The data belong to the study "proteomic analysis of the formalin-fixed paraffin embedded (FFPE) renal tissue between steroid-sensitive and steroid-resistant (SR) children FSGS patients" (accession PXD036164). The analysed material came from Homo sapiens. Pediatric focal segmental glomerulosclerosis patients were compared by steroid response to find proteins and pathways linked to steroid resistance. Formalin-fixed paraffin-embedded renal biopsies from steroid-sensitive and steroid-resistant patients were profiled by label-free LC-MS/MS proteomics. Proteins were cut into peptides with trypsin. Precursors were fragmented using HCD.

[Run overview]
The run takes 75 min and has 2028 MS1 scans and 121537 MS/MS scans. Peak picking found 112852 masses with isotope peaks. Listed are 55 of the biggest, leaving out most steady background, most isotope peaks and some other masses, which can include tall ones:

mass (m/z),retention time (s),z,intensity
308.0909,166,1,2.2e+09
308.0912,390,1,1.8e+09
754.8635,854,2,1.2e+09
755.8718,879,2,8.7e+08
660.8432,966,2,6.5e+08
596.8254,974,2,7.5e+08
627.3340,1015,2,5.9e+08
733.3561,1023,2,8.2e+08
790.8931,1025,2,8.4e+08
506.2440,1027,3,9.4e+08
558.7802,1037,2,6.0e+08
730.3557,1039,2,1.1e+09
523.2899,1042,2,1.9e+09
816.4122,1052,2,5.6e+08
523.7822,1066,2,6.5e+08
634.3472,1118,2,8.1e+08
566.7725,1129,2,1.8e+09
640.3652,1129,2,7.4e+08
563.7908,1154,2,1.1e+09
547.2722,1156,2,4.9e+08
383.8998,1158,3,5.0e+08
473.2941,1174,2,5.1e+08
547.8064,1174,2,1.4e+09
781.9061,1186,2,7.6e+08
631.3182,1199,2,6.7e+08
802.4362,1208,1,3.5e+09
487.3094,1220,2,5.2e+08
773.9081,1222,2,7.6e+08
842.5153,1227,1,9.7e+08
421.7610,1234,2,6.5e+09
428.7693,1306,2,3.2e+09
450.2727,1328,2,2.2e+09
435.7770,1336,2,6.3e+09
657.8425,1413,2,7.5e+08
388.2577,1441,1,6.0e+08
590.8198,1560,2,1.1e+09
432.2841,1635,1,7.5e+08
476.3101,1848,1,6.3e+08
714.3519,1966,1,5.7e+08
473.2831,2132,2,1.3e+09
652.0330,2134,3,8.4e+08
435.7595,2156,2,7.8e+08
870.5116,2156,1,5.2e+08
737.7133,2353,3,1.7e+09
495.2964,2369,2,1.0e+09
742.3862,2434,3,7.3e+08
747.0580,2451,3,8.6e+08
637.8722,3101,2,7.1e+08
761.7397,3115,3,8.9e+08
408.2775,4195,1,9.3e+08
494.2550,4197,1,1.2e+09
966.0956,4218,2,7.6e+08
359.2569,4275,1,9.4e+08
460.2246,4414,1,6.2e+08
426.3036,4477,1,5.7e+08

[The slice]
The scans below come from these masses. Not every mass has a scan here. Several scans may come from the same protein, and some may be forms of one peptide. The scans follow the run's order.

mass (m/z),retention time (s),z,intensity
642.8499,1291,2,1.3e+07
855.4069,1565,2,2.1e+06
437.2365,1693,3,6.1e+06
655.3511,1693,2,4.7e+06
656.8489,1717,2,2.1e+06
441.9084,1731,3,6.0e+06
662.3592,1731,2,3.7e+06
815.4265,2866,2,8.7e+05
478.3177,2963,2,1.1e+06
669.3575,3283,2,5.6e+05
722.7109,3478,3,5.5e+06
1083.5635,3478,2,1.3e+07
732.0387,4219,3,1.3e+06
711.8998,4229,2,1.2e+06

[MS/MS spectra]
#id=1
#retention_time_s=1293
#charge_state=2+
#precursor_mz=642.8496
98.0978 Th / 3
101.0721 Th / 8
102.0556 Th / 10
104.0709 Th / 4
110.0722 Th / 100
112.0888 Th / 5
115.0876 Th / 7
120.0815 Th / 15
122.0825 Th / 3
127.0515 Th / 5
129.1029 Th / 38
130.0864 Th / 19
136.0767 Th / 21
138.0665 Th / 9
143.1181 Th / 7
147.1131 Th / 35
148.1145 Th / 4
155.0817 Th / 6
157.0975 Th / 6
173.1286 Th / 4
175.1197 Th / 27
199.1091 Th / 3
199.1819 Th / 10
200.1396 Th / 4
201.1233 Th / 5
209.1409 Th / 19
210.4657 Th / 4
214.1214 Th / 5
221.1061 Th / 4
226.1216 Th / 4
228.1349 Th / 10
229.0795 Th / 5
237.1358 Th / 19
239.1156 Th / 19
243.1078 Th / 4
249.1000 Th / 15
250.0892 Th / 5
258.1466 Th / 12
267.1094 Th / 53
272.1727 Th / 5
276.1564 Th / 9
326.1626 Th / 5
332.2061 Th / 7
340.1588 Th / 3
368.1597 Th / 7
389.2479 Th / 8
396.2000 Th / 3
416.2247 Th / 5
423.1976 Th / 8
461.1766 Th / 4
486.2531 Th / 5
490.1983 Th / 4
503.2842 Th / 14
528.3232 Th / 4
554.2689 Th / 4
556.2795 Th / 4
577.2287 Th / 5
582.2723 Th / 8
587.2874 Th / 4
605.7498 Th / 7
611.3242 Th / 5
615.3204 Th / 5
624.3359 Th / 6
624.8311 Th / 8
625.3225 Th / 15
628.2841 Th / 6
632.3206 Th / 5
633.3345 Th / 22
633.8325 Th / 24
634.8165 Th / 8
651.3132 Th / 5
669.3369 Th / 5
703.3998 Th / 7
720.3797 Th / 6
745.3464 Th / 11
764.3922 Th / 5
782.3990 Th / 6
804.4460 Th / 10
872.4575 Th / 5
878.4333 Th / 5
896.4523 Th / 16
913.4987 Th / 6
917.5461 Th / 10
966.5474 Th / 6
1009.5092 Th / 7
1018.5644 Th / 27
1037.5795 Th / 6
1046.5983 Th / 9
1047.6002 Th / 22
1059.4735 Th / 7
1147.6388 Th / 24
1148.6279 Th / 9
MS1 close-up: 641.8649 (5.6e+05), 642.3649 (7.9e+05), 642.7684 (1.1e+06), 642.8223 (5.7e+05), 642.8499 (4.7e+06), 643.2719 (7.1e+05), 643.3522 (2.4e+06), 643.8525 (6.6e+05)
Suggested sequence: HETLTSLNLEK
Confidence: very strong
Other candidates: -
From: Protein FAM162A (FAM162A, Q96A26)
Peaks accounted for: imm. E = 102.06, imm. H = 110.07, y1-H2O+ = 129.10, y1-NH3+ = 130.09, y1+ = 147.11, y1+ M+1 = 148.11, int. SL-CO = 173.13, int. LN-CO = 200.14, int. SL = 201.12, int. LN = 228.13, a2+ = 239.12, b2-H2O+ = 249.10, y2-H2O+ = 258.15, b2+ = 267.11, y2+ = 276.16, b6-H2O++ = 326.16, a3+ = 340.16, b3+ = 368.16, y4-NH3+ = 486.25, y4+ = 503.28, parent-H2O++ = 633.83, b6-H2O+ = 651.31, y6+ = 703.40, b7-H2O+ = 764.39, b7+ = 782.40, y7+ = 804.45, b8-H2O+ = 878.43, b8+ = 896.45, y8+ = 917.55, y9+ = 1018.56, y10+ = 1147.64

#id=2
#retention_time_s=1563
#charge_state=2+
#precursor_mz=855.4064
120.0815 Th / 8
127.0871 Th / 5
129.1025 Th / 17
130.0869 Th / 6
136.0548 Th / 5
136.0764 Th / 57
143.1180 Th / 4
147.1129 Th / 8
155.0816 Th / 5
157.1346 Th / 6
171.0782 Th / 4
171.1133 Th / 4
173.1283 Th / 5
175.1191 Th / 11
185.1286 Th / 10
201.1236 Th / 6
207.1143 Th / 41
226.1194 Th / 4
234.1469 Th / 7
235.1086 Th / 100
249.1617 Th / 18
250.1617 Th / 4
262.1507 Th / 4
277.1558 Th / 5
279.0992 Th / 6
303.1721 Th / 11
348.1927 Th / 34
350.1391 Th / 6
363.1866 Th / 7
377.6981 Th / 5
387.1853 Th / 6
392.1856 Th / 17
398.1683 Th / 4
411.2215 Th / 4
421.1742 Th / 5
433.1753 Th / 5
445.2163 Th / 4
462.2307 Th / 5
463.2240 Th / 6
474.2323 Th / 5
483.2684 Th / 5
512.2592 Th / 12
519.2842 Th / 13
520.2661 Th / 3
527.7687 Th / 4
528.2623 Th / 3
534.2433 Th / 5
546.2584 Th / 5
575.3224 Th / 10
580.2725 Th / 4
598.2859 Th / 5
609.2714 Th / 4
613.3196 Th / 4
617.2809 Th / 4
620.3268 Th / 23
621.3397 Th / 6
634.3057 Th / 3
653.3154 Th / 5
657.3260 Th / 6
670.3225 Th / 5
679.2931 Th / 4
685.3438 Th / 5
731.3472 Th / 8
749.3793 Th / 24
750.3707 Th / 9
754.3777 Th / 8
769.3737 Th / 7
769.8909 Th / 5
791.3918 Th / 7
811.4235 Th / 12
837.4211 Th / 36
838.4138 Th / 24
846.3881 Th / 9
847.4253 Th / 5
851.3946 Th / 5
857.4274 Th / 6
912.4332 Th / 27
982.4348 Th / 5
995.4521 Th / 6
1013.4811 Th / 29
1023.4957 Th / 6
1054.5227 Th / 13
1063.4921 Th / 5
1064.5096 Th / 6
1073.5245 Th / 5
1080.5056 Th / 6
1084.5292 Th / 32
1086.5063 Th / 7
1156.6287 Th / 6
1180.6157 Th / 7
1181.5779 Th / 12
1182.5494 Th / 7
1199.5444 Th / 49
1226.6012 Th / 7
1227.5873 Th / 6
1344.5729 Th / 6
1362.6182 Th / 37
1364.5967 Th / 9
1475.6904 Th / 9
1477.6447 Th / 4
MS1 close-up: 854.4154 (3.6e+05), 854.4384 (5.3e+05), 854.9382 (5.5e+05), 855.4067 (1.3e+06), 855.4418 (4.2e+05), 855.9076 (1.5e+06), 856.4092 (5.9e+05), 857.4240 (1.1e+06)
Suggested sequence: YALYDATYETK[+27.9949]ESK
Confidence: strong
Other candidates: -
From: Cofilin-1 (CFL1, P23528) (or a close relative)
Peaks accounted for: y1-H2O+ = 129.10, y1-NH3+ = 130.09, imm. Y = 136.08, y1+ = 147.11, int. AL-CO = 157.13, int. AL = 185.13, a2+ = 207.11, y2+ = 234.15, b2+ = 235.11, int. LY-CO = 249.16, int. LY = 277.16, int. YD = 279.10, b3+ = 348.19, y3+ = 363.19, int. ETK[+27.9949] = 387.19, int. LYD = 392.19, y4+ = 519.28, y9-NH3++ = 534.24, y5+ = 620.33, y6-H2O+ = 731.35, y6+ = 749.38, parent-H2O++ = 846.39, y7+ = 912.43, y8+ = 1013.48, y9+ = 1084.53, y10+ = 1199.54, y11+ = 1362.62, y12+ = 1475.69

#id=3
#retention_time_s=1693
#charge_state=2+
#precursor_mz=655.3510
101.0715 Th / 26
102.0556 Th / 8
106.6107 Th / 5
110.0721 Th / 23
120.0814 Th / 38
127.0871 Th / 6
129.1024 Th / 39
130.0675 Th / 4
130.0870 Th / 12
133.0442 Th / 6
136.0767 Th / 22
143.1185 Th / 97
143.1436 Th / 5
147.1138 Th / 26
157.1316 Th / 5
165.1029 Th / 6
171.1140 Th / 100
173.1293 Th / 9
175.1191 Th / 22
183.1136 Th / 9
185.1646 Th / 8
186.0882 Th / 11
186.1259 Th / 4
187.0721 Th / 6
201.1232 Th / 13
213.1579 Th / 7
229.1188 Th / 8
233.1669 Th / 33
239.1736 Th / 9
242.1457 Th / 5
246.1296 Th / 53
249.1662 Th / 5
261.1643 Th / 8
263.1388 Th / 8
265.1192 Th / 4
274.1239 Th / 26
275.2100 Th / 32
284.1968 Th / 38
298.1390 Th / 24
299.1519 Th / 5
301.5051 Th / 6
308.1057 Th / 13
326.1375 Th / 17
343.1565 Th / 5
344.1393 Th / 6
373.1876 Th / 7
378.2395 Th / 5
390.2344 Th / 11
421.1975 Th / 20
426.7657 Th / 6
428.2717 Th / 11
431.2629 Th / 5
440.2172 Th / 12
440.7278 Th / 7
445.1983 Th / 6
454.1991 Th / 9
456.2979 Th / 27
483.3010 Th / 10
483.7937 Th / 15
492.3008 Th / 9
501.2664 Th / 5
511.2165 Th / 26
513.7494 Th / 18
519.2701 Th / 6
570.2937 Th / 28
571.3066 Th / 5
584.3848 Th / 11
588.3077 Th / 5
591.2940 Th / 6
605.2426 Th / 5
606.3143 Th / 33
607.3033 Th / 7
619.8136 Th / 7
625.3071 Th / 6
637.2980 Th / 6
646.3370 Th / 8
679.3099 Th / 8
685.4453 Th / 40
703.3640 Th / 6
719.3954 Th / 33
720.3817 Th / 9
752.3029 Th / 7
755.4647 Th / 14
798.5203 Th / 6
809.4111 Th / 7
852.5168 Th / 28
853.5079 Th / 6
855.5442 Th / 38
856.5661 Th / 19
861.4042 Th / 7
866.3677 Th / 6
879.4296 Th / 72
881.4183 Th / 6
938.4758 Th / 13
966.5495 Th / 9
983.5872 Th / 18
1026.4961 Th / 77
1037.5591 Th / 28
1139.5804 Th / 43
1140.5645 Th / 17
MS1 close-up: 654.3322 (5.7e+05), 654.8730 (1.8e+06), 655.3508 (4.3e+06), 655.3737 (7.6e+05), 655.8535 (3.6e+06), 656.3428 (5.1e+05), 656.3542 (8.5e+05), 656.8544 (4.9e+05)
Suggested sequence: AVLFC[+57.0215]LSEDKK
Confidence: very strong
Other candidates: -
From: Cofilin-1 (CFL1, P23528)
Peaks accounted for: imm. E = 102.06, imm. F = 120.08, y1-H2O+ = 129.10, y1-NH3+ = 130.09, imm. C(cam) = 133.04, a2+ = 143.12, y1+ = 147.11, b2+ = 171.11, int. LS-CO = 173.13, int. LS-H2O = 183.11, int. LS = 201.12, int. C[+57.0215]L-CO = 246.13, int. C[+57.0215]L = 274.12, y2+ = 275.21, b3+ = 284.20, int. FC[+57.0215] = 308.11, y3+ = 390.23, b4+ = 431.26, y7++ = 440.22, y4-H2O+ = 501.27, y8++ = 513.75, y4+ = 519.27, y9++ = 570.29, y5-H2O+ = 588.31, b5+ = 591.29, y5+ = 606.31, parent-H2O++ = 646.34, y6+ = 719.40, y7-H2O+ = 861.40, y7+ = 879.43, y8+ = 1026.50, y9+ = 1139.58

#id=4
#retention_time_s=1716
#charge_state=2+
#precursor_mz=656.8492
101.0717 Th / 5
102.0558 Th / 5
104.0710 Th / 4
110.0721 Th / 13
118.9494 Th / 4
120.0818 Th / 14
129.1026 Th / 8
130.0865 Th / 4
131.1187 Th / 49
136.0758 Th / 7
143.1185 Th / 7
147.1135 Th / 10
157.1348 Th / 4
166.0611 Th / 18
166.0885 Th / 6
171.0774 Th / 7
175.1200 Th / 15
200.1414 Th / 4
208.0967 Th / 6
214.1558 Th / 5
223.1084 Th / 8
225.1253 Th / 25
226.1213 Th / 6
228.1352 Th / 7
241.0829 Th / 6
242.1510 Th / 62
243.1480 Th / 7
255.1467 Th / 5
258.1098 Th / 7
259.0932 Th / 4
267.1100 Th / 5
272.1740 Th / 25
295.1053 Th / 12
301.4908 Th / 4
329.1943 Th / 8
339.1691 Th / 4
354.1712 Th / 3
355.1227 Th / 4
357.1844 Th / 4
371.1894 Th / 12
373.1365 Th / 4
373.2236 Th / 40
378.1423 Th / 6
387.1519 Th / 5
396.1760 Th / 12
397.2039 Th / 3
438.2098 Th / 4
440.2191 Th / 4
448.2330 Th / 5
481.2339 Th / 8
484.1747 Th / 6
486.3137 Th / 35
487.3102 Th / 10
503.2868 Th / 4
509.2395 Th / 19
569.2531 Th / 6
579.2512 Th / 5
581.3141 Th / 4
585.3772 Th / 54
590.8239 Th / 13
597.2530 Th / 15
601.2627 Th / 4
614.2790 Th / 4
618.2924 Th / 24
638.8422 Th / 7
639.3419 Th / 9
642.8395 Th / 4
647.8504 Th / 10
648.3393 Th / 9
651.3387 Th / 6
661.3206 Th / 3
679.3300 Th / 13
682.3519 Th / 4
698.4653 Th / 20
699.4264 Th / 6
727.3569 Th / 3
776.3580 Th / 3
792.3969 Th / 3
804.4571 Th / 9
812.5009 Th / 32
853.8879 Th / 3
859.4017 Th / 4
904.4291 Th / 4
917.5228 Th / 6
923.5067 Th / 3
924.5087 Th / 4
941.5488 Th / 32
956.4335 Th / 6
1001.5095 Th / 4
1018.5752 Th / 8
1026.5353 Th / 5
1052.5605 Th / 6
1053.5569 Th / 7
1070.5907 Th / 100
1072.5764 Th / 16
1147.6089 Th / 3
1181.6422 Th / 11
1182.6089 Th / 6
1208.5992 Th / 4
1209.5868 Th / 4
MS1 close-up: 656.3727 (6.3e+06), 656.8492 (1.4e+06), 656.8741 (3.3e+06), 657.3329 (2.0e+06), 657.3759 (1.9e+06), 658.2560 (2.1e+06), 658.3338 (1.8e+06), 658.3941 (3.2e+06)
Suggested sequence: [+27.9949]-HETLTSLNLEK
Confidence: weak
Other candidates: -
From: Protein FAM162A (FAM162A, Q96A26), if the peptide is right
Peaks accounted for: imm. E = 102.06, imm. H = 110.07, y1-H2O+ = 129.10, y1-NH3+ = 130.09, y1+ = 147.11, b1+ = 166.06, a2+ = 267.11, b2+ = 295.11, b3-H2O+ = 378.14, y4+ = 503.29, b4+ = 509.24, parent-NH3++ = 648.34, b7-H2O+ = 792.40, y7+ = 804.46, y8+ = 917.52, y9+ = 1018.58, y10+ = 1147.61

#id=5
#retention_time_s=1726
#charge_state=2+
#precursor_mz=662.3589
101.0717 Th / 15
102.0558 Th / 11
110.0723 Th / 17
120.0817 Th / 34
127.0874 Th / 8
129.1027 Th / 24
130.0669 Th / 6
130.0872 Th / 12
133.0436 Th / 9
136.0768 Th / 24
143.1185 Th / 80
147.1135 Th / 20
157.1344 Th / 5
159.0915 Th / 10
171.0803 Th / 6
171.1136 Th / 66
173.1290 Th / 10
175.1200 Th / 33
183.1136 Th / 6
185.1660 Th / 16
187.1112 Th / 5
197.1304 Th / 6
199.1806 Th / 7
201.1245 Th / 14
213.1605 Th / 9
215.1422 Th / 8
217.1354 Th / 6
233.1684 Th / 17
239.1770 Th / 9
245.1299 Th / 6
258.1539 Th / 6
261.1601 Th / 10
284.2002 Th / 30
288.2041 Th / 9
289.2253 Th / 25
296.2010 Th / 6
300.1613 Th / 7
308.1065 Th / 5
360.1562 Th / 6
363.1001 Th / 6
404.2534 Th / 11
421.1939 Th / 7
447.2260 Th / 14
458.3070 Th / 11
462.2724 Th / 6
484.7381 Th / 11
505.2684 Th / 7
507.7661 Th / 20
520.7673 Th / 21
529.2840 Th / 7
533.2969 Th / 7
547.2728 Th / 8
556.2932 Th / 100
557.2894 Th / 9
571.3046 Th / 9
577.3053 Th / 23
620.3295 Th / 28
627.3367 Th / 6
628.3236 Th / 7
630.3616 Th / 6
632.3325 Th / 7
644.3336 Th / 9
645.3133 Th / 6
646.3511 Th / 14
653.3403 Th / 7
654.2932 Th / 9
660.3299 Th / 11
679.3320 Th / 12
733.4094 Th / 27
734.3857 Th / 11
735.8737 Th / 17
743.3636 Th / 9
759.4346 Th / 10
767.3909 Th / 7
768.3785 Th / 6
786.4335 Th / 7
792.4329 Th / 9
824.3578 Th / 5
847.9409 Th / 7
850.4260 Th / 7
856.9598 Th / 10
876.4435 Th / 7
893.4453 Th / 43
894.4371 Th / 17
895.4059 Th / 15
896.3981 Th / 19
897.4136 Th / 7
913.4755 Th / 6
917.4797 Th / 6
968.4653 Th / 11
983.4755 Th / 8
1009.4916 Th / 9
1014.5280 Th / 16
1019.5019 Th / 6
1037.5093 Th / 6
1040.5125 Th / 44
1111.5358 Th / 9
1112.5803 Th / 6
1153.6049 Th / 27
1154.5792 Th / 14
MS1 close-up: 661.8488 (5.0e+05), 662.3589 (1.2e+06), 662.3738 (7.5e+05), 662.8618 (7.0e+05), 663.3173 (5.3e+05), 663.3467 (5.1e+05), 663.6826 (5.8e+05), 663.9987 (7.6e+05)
Against scan 3, this peptide measures about 14.02 Da heavier. Recurring here: that scan's b2+, b3+ and y1+. Moved by the same mass: that scan's y2+ to 289.23, y3+ to 404.25, y4+ to 533.30, y5+ to 620.33, y6+ to 733.41.
Suggested sequence: AVLFC[+57.0215]LSEDK[+14.0157]K
Confidence: strong
Other candidates: -
From: Cofilin-1 (CFL1, P23528)
Peaks accounted for: imm. E = 102.06, imm. F = 120.08, y1-H2O+ = 129.10, y1-NH3+ = 130.09, imm. C(cam) = 133.04, a2+ = 143.12, y1+ = 147.11, b2+ = 171.11, b3+ = 284.20, y2+ = 289.23, y3+ = 404.25, int. LFC[+57.0215] = 421.19, y7++ = 447.23, y8++ = 520.77, y4+ = 533.30, y9++ = 577.31, y5+ = 620.33, y6+ = 733.41, y7+ = 893.45, y8+ = 1040.51, y9+ = 1153.60

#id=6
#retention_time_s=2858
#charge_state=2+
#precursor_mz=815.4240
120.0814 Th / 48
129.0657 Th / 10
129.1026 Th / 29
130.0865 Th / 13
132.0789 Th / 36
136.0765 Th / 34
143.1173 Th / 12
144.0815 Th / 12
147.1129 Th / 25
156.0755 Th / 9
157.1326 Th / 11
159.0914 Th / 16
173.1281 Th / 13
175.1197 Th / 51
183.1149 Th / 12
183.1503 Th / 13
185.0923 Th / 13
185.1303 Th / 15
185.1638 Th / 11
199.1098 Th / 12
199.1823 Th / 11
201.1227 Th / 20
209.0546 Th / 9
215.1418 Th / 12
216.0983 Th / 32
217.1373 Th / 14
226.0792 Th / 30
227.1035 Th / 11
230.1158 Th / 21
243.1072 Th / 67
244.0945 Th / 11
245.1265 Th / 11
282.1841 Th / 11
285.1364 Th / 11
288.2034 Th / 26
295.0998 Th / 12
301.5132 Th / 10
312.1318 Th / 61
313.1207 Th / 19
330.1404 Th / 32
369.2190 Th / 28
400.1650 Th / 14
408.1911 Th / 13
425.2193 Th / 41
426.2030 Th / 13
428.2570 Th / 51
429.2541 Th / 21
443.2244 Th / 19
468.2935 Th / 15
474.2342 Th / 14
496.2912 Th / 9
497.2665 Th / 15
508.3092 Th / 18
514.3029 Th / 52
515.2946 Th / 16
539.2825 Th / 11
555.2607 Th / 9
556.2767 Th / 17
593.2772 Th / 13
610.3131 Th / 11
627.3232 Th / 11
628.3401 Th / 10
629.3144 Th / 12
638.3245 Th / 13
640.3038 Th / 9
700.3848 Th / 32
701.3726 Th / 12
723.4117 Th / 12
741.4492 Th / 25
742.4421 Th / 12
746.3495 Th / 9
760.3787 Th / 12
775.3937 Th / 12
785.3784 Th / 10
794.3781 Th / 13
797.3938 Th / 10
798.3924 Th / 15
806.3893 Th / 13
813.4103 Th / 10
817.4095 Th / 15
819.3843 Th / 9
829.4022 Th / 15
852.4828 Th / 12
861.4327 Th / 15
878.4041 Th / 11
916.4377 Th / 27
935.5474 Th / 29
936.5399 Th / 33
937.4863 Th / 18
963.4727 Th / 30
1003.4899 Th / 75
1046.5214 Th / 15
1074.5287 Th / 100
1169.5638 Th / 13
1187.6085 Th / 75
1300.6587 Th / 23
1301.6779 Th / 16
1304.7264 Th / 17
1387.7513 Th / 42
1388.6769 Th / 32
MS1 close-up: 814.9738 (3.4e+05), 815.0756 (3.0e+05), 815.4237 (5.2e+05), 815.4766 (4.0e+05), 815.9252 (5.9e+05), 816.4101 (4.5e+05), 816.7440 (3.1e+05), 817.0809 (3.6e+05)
Suggested sequence: NQSLLASSEWPELR
Confidence: very strong
Other candidates: -
From: Protein mono-ADP-ribosyltransferase PARP4 (PARP4, Q9UKK3)
Peaks accounted for: imm. W = 159.09, y1+ = 175.12, b2-NH3+ = 226.08, b2+ = 243.11, y2+ = 288.20, b3-H2O+ = 312.13, b3+ = 330.14, b4-H2O+ = 425.22, b4-NH3+ = 426.20, b4+ = 443.22, y4-H2O+ = 496.29, y4-NH3+ = 497.27, y4+ = 514.30, b5-NH3+ = 539.28, b6-NH3+ = 610.31, y5+ = 700.38, y7+ = 916.44, y8+ = 1003.49, y9+ = 1074.53, y10+ = 1187.61

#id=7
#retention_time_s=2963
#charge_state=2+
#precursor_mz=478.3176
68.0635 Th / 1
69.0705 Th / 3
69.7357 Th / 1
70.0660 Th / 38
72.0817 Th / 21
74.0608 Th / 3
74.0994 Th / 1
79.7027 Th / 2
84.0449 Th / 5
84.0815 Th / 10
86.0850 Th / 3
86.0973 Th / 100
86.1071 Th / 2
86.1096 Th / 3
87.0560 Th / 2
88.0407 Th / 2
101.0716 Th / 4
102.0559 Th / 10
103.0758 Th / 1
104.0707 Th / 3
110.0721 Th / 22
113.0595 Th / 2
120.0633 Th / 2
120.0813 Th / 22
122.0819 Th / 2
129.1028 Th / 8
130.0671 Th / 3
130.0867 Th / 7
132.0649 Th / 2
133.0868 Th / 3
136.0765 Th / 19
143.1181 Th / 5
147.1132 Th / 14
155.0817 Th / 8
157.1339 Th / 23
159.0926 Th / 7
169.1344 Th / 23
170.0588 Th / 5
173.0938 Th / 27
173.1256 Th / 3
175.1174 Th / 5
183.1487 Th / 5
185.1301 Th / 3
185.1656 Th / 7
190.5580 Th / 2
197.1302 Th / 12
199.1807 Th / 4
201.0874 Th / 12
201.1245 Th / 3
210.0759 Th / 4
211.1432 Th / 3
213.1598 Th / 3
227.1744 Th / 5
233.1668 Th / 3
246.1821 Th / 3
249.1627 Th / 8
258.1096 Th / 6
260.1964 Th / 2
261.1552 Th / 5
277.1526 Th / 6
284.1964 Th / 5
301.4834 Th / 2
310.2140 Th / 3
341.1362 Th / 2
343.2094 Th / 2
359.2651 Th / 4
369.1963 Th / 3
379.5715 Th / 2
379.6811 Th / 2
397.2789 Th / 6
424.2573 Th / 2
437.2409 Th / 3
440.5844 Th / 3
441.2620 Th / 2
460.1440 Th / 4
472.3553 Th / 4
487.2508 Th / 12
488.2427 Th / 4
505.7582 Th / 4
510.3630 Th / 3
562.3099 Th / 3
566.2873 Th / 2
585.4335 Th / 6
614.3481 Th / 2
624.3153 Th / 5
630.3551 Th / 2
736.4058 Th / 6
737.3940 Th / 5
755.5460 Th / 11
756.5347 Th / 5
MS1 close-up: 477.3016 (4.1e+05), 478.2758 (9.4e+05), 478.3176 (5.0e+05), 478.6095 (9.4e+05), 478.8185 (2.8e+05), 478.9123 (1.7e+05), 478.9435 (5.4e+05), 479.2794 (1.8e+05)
Suggested sequence: AEGILLLVK
Confidence: very strong
Other candidates: -
From: Protein mono-ADP-ribosyltransferase PARP4 (PARP4, Q9UKK3)
Peaks accounted for: imm. V = 72.08, imm. E-H2O = 84.04, imm. K-NH3 = 84.08, imm. L/I = 86.10, imm. E = 102.06, y1-H2O+ = 129.10, y1-NH3+ = 130.09, y1+ = 147.11, a2+ = 173.09, b2+ = 201.09, y2+ = 246.18, b3+ = 258.11, int. GIL = 284.20, y3+ = 359.27, int. GILL = 397.28, y4+ = 472.36, y5+ = 585.43, y7+ = 755.55

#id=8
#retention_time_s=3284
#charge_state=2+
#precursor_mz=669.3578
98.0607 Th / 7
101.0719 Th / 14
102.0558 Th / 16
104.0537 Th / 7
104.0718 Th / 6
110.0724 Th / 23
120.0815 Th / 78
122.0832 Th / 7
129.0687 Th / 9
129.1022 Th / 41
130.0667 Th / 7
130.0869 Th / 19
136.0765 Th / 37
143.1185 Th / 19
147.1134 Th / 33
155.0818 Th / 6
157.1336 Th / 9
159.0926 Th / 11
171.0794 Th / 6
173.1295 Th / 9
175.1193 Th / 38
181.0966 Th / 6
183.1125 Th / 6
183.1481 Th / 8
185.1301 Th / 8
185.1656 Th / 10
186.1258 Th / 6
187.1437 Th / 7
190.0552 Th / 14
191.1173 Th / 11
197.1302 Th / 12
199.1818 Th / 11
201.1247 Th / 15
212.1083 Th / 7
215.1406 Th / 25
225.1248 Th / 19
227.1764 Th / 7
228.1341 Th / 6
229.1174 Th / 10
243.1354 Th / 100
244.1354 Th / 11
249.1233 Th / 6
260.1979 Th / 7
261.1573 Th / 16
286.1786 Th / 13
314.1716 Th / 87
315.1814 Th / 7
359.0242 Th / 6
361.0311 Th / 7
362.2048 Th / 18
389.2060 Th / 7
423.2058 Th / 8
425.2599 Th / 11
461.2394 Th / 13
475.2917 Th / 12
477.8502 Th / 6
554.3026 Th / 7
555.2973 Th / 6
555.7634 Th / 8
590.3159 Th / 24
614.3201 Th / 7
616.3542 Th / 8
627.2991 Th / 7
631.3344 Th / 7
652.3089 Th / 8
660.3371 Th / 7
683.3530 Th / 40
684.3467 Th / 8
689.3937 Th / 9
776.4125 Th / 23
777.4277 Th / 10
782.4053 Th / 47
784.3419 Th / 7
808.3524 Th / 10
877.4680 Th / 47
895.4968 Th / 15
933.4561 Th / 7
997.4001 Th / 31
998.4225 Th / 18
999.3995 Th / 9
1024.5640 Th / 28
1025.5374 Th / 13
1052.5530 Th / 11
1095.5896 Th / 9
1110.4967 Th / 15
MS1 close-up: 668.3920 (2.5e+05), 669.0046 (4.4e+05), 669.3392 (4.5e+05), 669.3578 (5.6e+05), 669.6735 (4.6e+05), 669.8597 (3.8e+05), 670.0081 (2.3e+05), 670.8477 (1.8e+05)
Suggested sequence: [+27.9949]-TLAFTSVDLTNK
Confidence: strong
Other candidates: -
From: Acyl-coenzyme A thioesterase 13 (ACOT13, Q9NPJ3)
Peaks accounted for: a1+ = 102.06, imm. F = 120.08, y1-H2O+ = 129.10, y1-NH3+ = 130.09, y1+ = 147.11, int. LA-CO = 157.13, int. LA = 185.13, int. DL-CO = 201.12, a2+ = 215.14, b2-H2O+ = 225.12, int. DL = 229.12, b2+ = 243.14, int. FT = 249.12, y2+ = 261.16, a3+ = 286.18, b3+ = 314.17, y3+ = 362.20, b4+ = 461.24, y4+ = 475.29, y5+ = 590.32, parent-H2O++ = 660.34, y6+ = 689.39, y7+ = 776.41, y8+ = 877.47, y10+ = 1095.59

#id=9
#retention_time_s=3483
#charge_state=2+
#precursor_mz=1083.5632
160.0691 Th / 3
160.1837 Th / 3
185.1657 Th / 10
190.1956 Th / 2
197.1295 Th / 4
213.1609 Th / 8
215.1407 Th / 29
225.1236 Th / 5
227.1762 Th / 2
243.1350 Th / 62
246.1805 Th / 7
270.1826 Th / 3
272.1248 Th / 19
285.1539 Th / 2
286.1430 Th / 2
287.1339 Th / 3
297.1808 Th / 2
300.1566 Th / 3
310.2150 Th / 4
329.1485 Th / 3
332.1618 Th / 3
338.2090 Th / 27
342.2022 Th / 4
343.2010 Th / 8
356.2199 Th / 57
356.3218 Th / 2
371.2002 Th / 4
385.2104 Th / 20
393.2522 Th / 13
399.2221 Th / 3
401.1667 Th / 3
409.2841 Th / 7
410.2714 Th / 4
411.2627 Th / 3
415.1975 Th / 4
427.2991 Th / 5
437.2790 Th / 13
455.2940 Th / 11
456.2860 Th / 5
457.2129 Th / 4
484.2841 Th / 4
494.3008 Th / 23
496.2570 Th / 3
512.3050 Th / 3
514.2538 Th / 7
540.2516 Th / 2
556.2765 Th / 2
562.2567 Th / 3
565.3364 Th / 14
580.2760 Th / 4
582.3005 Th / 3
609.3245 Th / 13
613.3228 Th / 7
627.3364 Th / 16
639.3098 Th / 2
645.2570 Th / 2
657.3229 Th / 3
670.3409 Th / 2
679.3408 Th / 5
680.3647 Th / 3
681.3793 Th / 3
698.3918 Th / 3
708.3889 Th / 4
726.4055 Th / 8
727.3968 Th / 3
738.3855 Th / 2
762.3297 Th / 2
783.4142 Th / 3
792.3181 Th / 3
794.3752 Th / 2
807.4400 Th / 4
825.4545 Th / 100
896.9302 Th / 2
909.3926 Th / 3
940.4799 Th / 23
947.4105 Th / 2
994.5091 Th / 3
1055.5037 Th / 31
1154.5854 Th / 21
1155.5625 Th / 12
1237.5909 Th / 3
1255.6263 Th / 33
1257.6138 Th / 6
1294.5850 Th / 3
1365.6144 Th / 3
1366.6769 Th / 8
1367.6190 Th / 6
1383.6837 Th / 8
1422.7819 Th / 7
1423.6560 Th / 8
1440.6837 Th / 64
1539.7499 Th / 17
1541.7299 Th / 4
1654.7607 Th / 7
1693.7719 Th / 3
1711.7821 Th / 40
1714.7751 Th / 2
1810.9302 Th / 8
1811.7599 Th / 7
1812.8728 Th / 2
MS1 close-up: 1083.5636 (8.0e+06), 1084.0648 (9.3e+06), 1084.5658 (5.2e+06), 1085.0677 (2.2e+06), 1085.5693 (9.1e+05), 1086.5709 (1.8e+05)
Suggested sequence: EILVGDVGQTVDDPYATFVK
Confidence: very strong
Other candidates: -
From: Cofilin-1 (CFL1, P23528)
Peaks accounted for: int. LV-CO = 185.17, int. LV = 213.16, a2+ = 215.14, b2-H2O+ = 225.12, int. IL = 227.18, b2+ = 243.14, y2+ = 246.18, int. LVG = 270.18, int. VGD = 272.12, int. GQT = 287.13, int. GDVG = 329.15, int. PYA = 332.16, b3-H2O+ = 338.21, b3+ = 356.22, int. LVGD = 385.21, y3+ = 393.25, b4-H2O+ = 437.28, b4+ = 455.29, y4+ = 494.30, b5+ = 512.31, y5+ = 565.34, int. PYATF = 580.28, b6-H2O+ = 609.32, b6+ = 627.34, b7-H2O+ = 708.39, b7+ = 726.41, b8+ = 783.41, y7-H2O+ = 807.44, y7+ = 825.45, y17-H2O++ = 896.93, y8+ = 940.48, b10-H2O+ = 994.51, y9+ = 1055.50, y10+ = 1154.59, y11-H2O+ = 1237.59, y11+ = 1255.63, y12-NH3+ = 1366.68, y12+ = 1383.68, y13-NH3+ = 1423.66, y13+ = 1440.68, y14+ = 1539.75

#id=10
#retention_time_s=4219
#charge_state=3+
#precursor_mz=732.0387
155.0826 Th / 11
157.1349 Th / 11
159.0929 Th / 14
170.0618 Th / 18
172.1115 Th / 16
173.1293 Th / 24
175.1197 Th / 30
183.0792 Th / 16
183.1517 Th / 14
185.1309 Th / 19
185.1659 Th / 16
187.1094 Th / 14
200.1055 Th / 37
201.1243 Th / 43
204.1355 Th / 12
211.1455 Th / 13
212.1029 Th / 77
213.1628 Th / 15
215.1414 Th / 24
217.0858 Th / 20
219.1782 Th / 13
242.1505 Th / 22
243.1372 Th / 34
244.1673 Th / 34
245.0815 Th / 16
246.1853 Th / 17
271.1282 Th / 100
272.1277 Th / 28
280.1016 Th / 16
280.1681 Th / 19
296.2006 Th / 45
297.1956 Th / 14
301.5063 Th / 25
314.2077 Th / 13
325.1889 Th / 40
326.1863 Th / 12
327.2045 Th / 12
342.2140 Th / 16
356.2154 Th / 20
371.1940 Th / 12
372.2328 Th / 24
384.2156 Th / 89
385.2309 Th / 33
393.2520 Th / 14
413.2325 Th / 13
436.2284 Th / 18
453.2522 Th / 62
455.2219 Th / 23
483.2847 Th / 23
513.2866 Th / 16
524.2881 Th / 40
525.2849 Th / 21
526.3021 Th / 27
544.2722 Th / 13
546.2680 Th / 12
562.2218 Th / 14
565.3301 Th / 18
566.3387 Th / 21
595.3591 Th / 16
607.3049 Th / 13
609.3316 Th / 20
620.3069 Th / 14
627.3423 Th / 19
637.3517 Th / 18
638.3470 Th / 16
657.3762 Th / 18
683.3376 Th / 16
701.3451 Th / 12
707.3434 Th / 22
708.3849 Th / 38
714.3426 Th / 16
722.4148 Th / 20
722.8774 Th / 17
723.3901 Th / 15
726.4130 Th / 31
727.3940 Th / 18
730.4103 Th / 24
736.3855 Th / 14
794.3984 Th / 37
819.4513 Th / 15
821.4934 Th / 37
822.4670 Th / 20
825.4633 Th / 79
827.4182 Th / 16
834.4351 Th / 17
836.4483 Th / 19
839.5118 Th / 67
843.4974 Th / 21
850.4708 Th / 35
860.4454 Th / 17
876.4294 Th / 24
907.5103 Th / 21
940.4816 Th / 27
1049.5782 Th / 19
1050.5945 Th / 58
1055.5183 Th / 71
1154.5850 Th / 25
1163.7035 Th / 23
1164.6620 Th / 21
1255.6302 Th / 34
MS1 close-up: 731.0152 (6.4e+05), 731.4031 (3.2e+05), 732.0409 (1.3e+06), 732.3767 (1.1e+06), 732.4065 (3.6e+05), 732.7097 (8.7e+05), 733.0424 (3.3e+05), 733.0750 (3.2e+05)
Against scan 9, the neutral mass is about 27.98 Da heavier. Recurring here: that scan's y2+, y3+, y5+, y7+, y8+, y9+, y10+ and y11+. Shifted by that mass: scan 9's b4+ to 483.28.
Suggested sequence: [+27.9949]-EILVGDVGQTVDDPYATFVK
Confidence: strong
Other candidates: -
From: Cofilin-1 (CFL1, P23528)
Peaks accounted for: a2+ = 243.14, y2+ = 246.19, b2+ = 271.13, int. VGD = 272.13, a3+ = 356.22, int. VGDV = 371.19, b3+ = 384.22, y3+ = 393.25, y7++ = 413.23, b4+ = 483.28, y5+ = 565.33, y12-H2O++ = 683.34, b7-H2O+ = 736.39, y7+ = 825.46, y8+ = 940.48, y9+ = 1055.52, y10+ = 1154.59, y11+ = 1255.63

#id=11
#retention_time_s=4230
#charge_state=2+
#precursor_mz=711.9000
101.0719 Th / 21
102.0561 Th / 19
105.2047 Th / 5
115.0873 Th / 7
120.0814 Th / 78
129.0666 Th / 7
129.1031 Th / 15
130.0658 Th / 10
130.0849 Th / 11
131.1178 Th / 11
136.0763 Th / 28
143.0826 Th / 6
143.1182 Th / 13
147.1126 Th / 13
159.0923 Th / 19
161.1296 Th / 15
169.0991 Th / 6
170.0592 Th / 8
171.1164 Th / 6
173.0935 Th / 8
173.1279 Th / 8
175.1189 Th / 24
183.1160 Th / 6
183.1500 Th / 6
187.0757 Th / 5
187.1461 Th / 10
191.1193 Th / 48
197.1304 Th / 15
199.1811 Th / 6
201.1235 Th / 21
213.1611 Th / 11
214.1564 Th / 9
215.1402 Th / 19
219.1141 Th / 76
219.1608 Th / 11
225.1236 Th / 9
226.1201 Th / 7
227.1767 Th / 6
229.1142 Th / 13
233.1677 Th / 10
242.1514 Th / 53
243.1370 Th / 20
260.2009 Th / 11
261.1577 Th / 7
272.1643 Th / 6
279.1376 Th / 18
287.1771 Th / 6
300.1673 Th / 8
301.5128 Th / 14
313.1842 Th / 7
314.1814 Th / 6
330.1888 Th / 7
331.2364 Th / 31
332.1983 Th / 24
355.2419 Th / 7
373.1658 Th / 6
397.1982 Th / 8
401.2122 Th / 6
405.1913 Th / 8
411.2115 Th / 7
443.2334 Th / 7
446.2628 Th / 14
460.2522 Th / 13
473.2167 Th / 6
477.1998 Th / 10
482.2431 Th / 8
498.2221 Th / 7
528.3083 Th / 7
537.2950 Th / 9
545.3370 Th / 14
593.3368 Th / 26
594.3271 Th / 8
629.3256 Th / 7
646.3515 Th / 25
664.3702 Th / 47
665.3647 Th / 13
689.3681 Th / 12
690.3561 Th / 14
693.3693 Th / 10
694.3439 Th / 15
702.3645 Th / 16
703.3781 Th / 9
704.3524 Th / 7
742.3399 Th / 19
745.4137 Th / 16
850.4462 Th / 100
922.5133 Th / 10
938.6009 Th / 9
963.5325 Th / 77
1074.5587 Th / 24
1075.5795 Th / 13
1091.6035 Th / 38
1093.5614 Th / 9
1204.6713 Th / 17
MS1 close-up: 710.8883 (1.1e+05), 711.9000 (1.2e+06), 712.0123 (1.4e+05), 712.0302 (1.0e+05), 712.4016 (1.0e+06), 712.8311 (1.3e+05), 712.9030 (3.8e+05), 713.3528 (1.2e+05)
Suggested sequence: not identified

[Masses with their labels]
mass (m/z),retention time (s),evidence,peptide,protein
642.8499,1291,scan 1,HETLTSLNLEK,FAM162A
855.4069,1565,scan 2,YALYDATYETK[+27.9949]ESK,CFL1 (or a close relative)
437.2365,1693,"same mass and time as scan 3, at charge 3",AVLFC[+57.0215]LSEDKK,CFL1
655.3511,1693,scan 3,AVLFC[+57.0215]LSEDKK,CFL1
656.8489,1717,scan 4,[+27.9949]-HETLTSLNLEK (only a guess),"FAM162A, if the peptide is right"
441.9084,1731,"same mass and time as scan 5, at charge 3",AVLFC[+57.0215]LSEDK[+14.0157]K,CFL1
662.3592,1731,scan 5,AVLFC[+57.0215]LSEDK[+14.0157]K,CFL1
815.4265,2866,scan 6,NQSLLASSEWPELR,PARP4
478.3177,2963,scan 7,AEGILLLVK,PARP4
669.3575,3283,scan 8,[+27.9949]-TLAFTSVDLTNK,ACOT13
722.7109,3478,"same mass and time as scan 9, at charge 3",EILVGDVGQTVDDPYATFVK,CFL1
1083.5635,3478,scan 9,EILVGDVGQTVDDPYATFVK,CFL1
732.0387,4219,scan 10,[+27.9949]-EILVGDVGQTVDDPYATFVK,CFL1
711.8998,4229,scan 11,unknown,-

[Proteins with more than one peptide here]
- Scans 2, 3, 5, 9 and 10: 3 peptides of Cofilin-1 (CFL1, P23528). These scans cover residues 35-45, 54-73 and 82-95 of its 166 residues. 1 of the peptides could also come from a close relative.
- Scans 6 and 7: 2 peptides of Protein mono-ADP-ribosyltransferase PARP4 (PARP4, Q9UKK3). These scans cover residues 297-305 and 1221-1234 of its 1724 residues.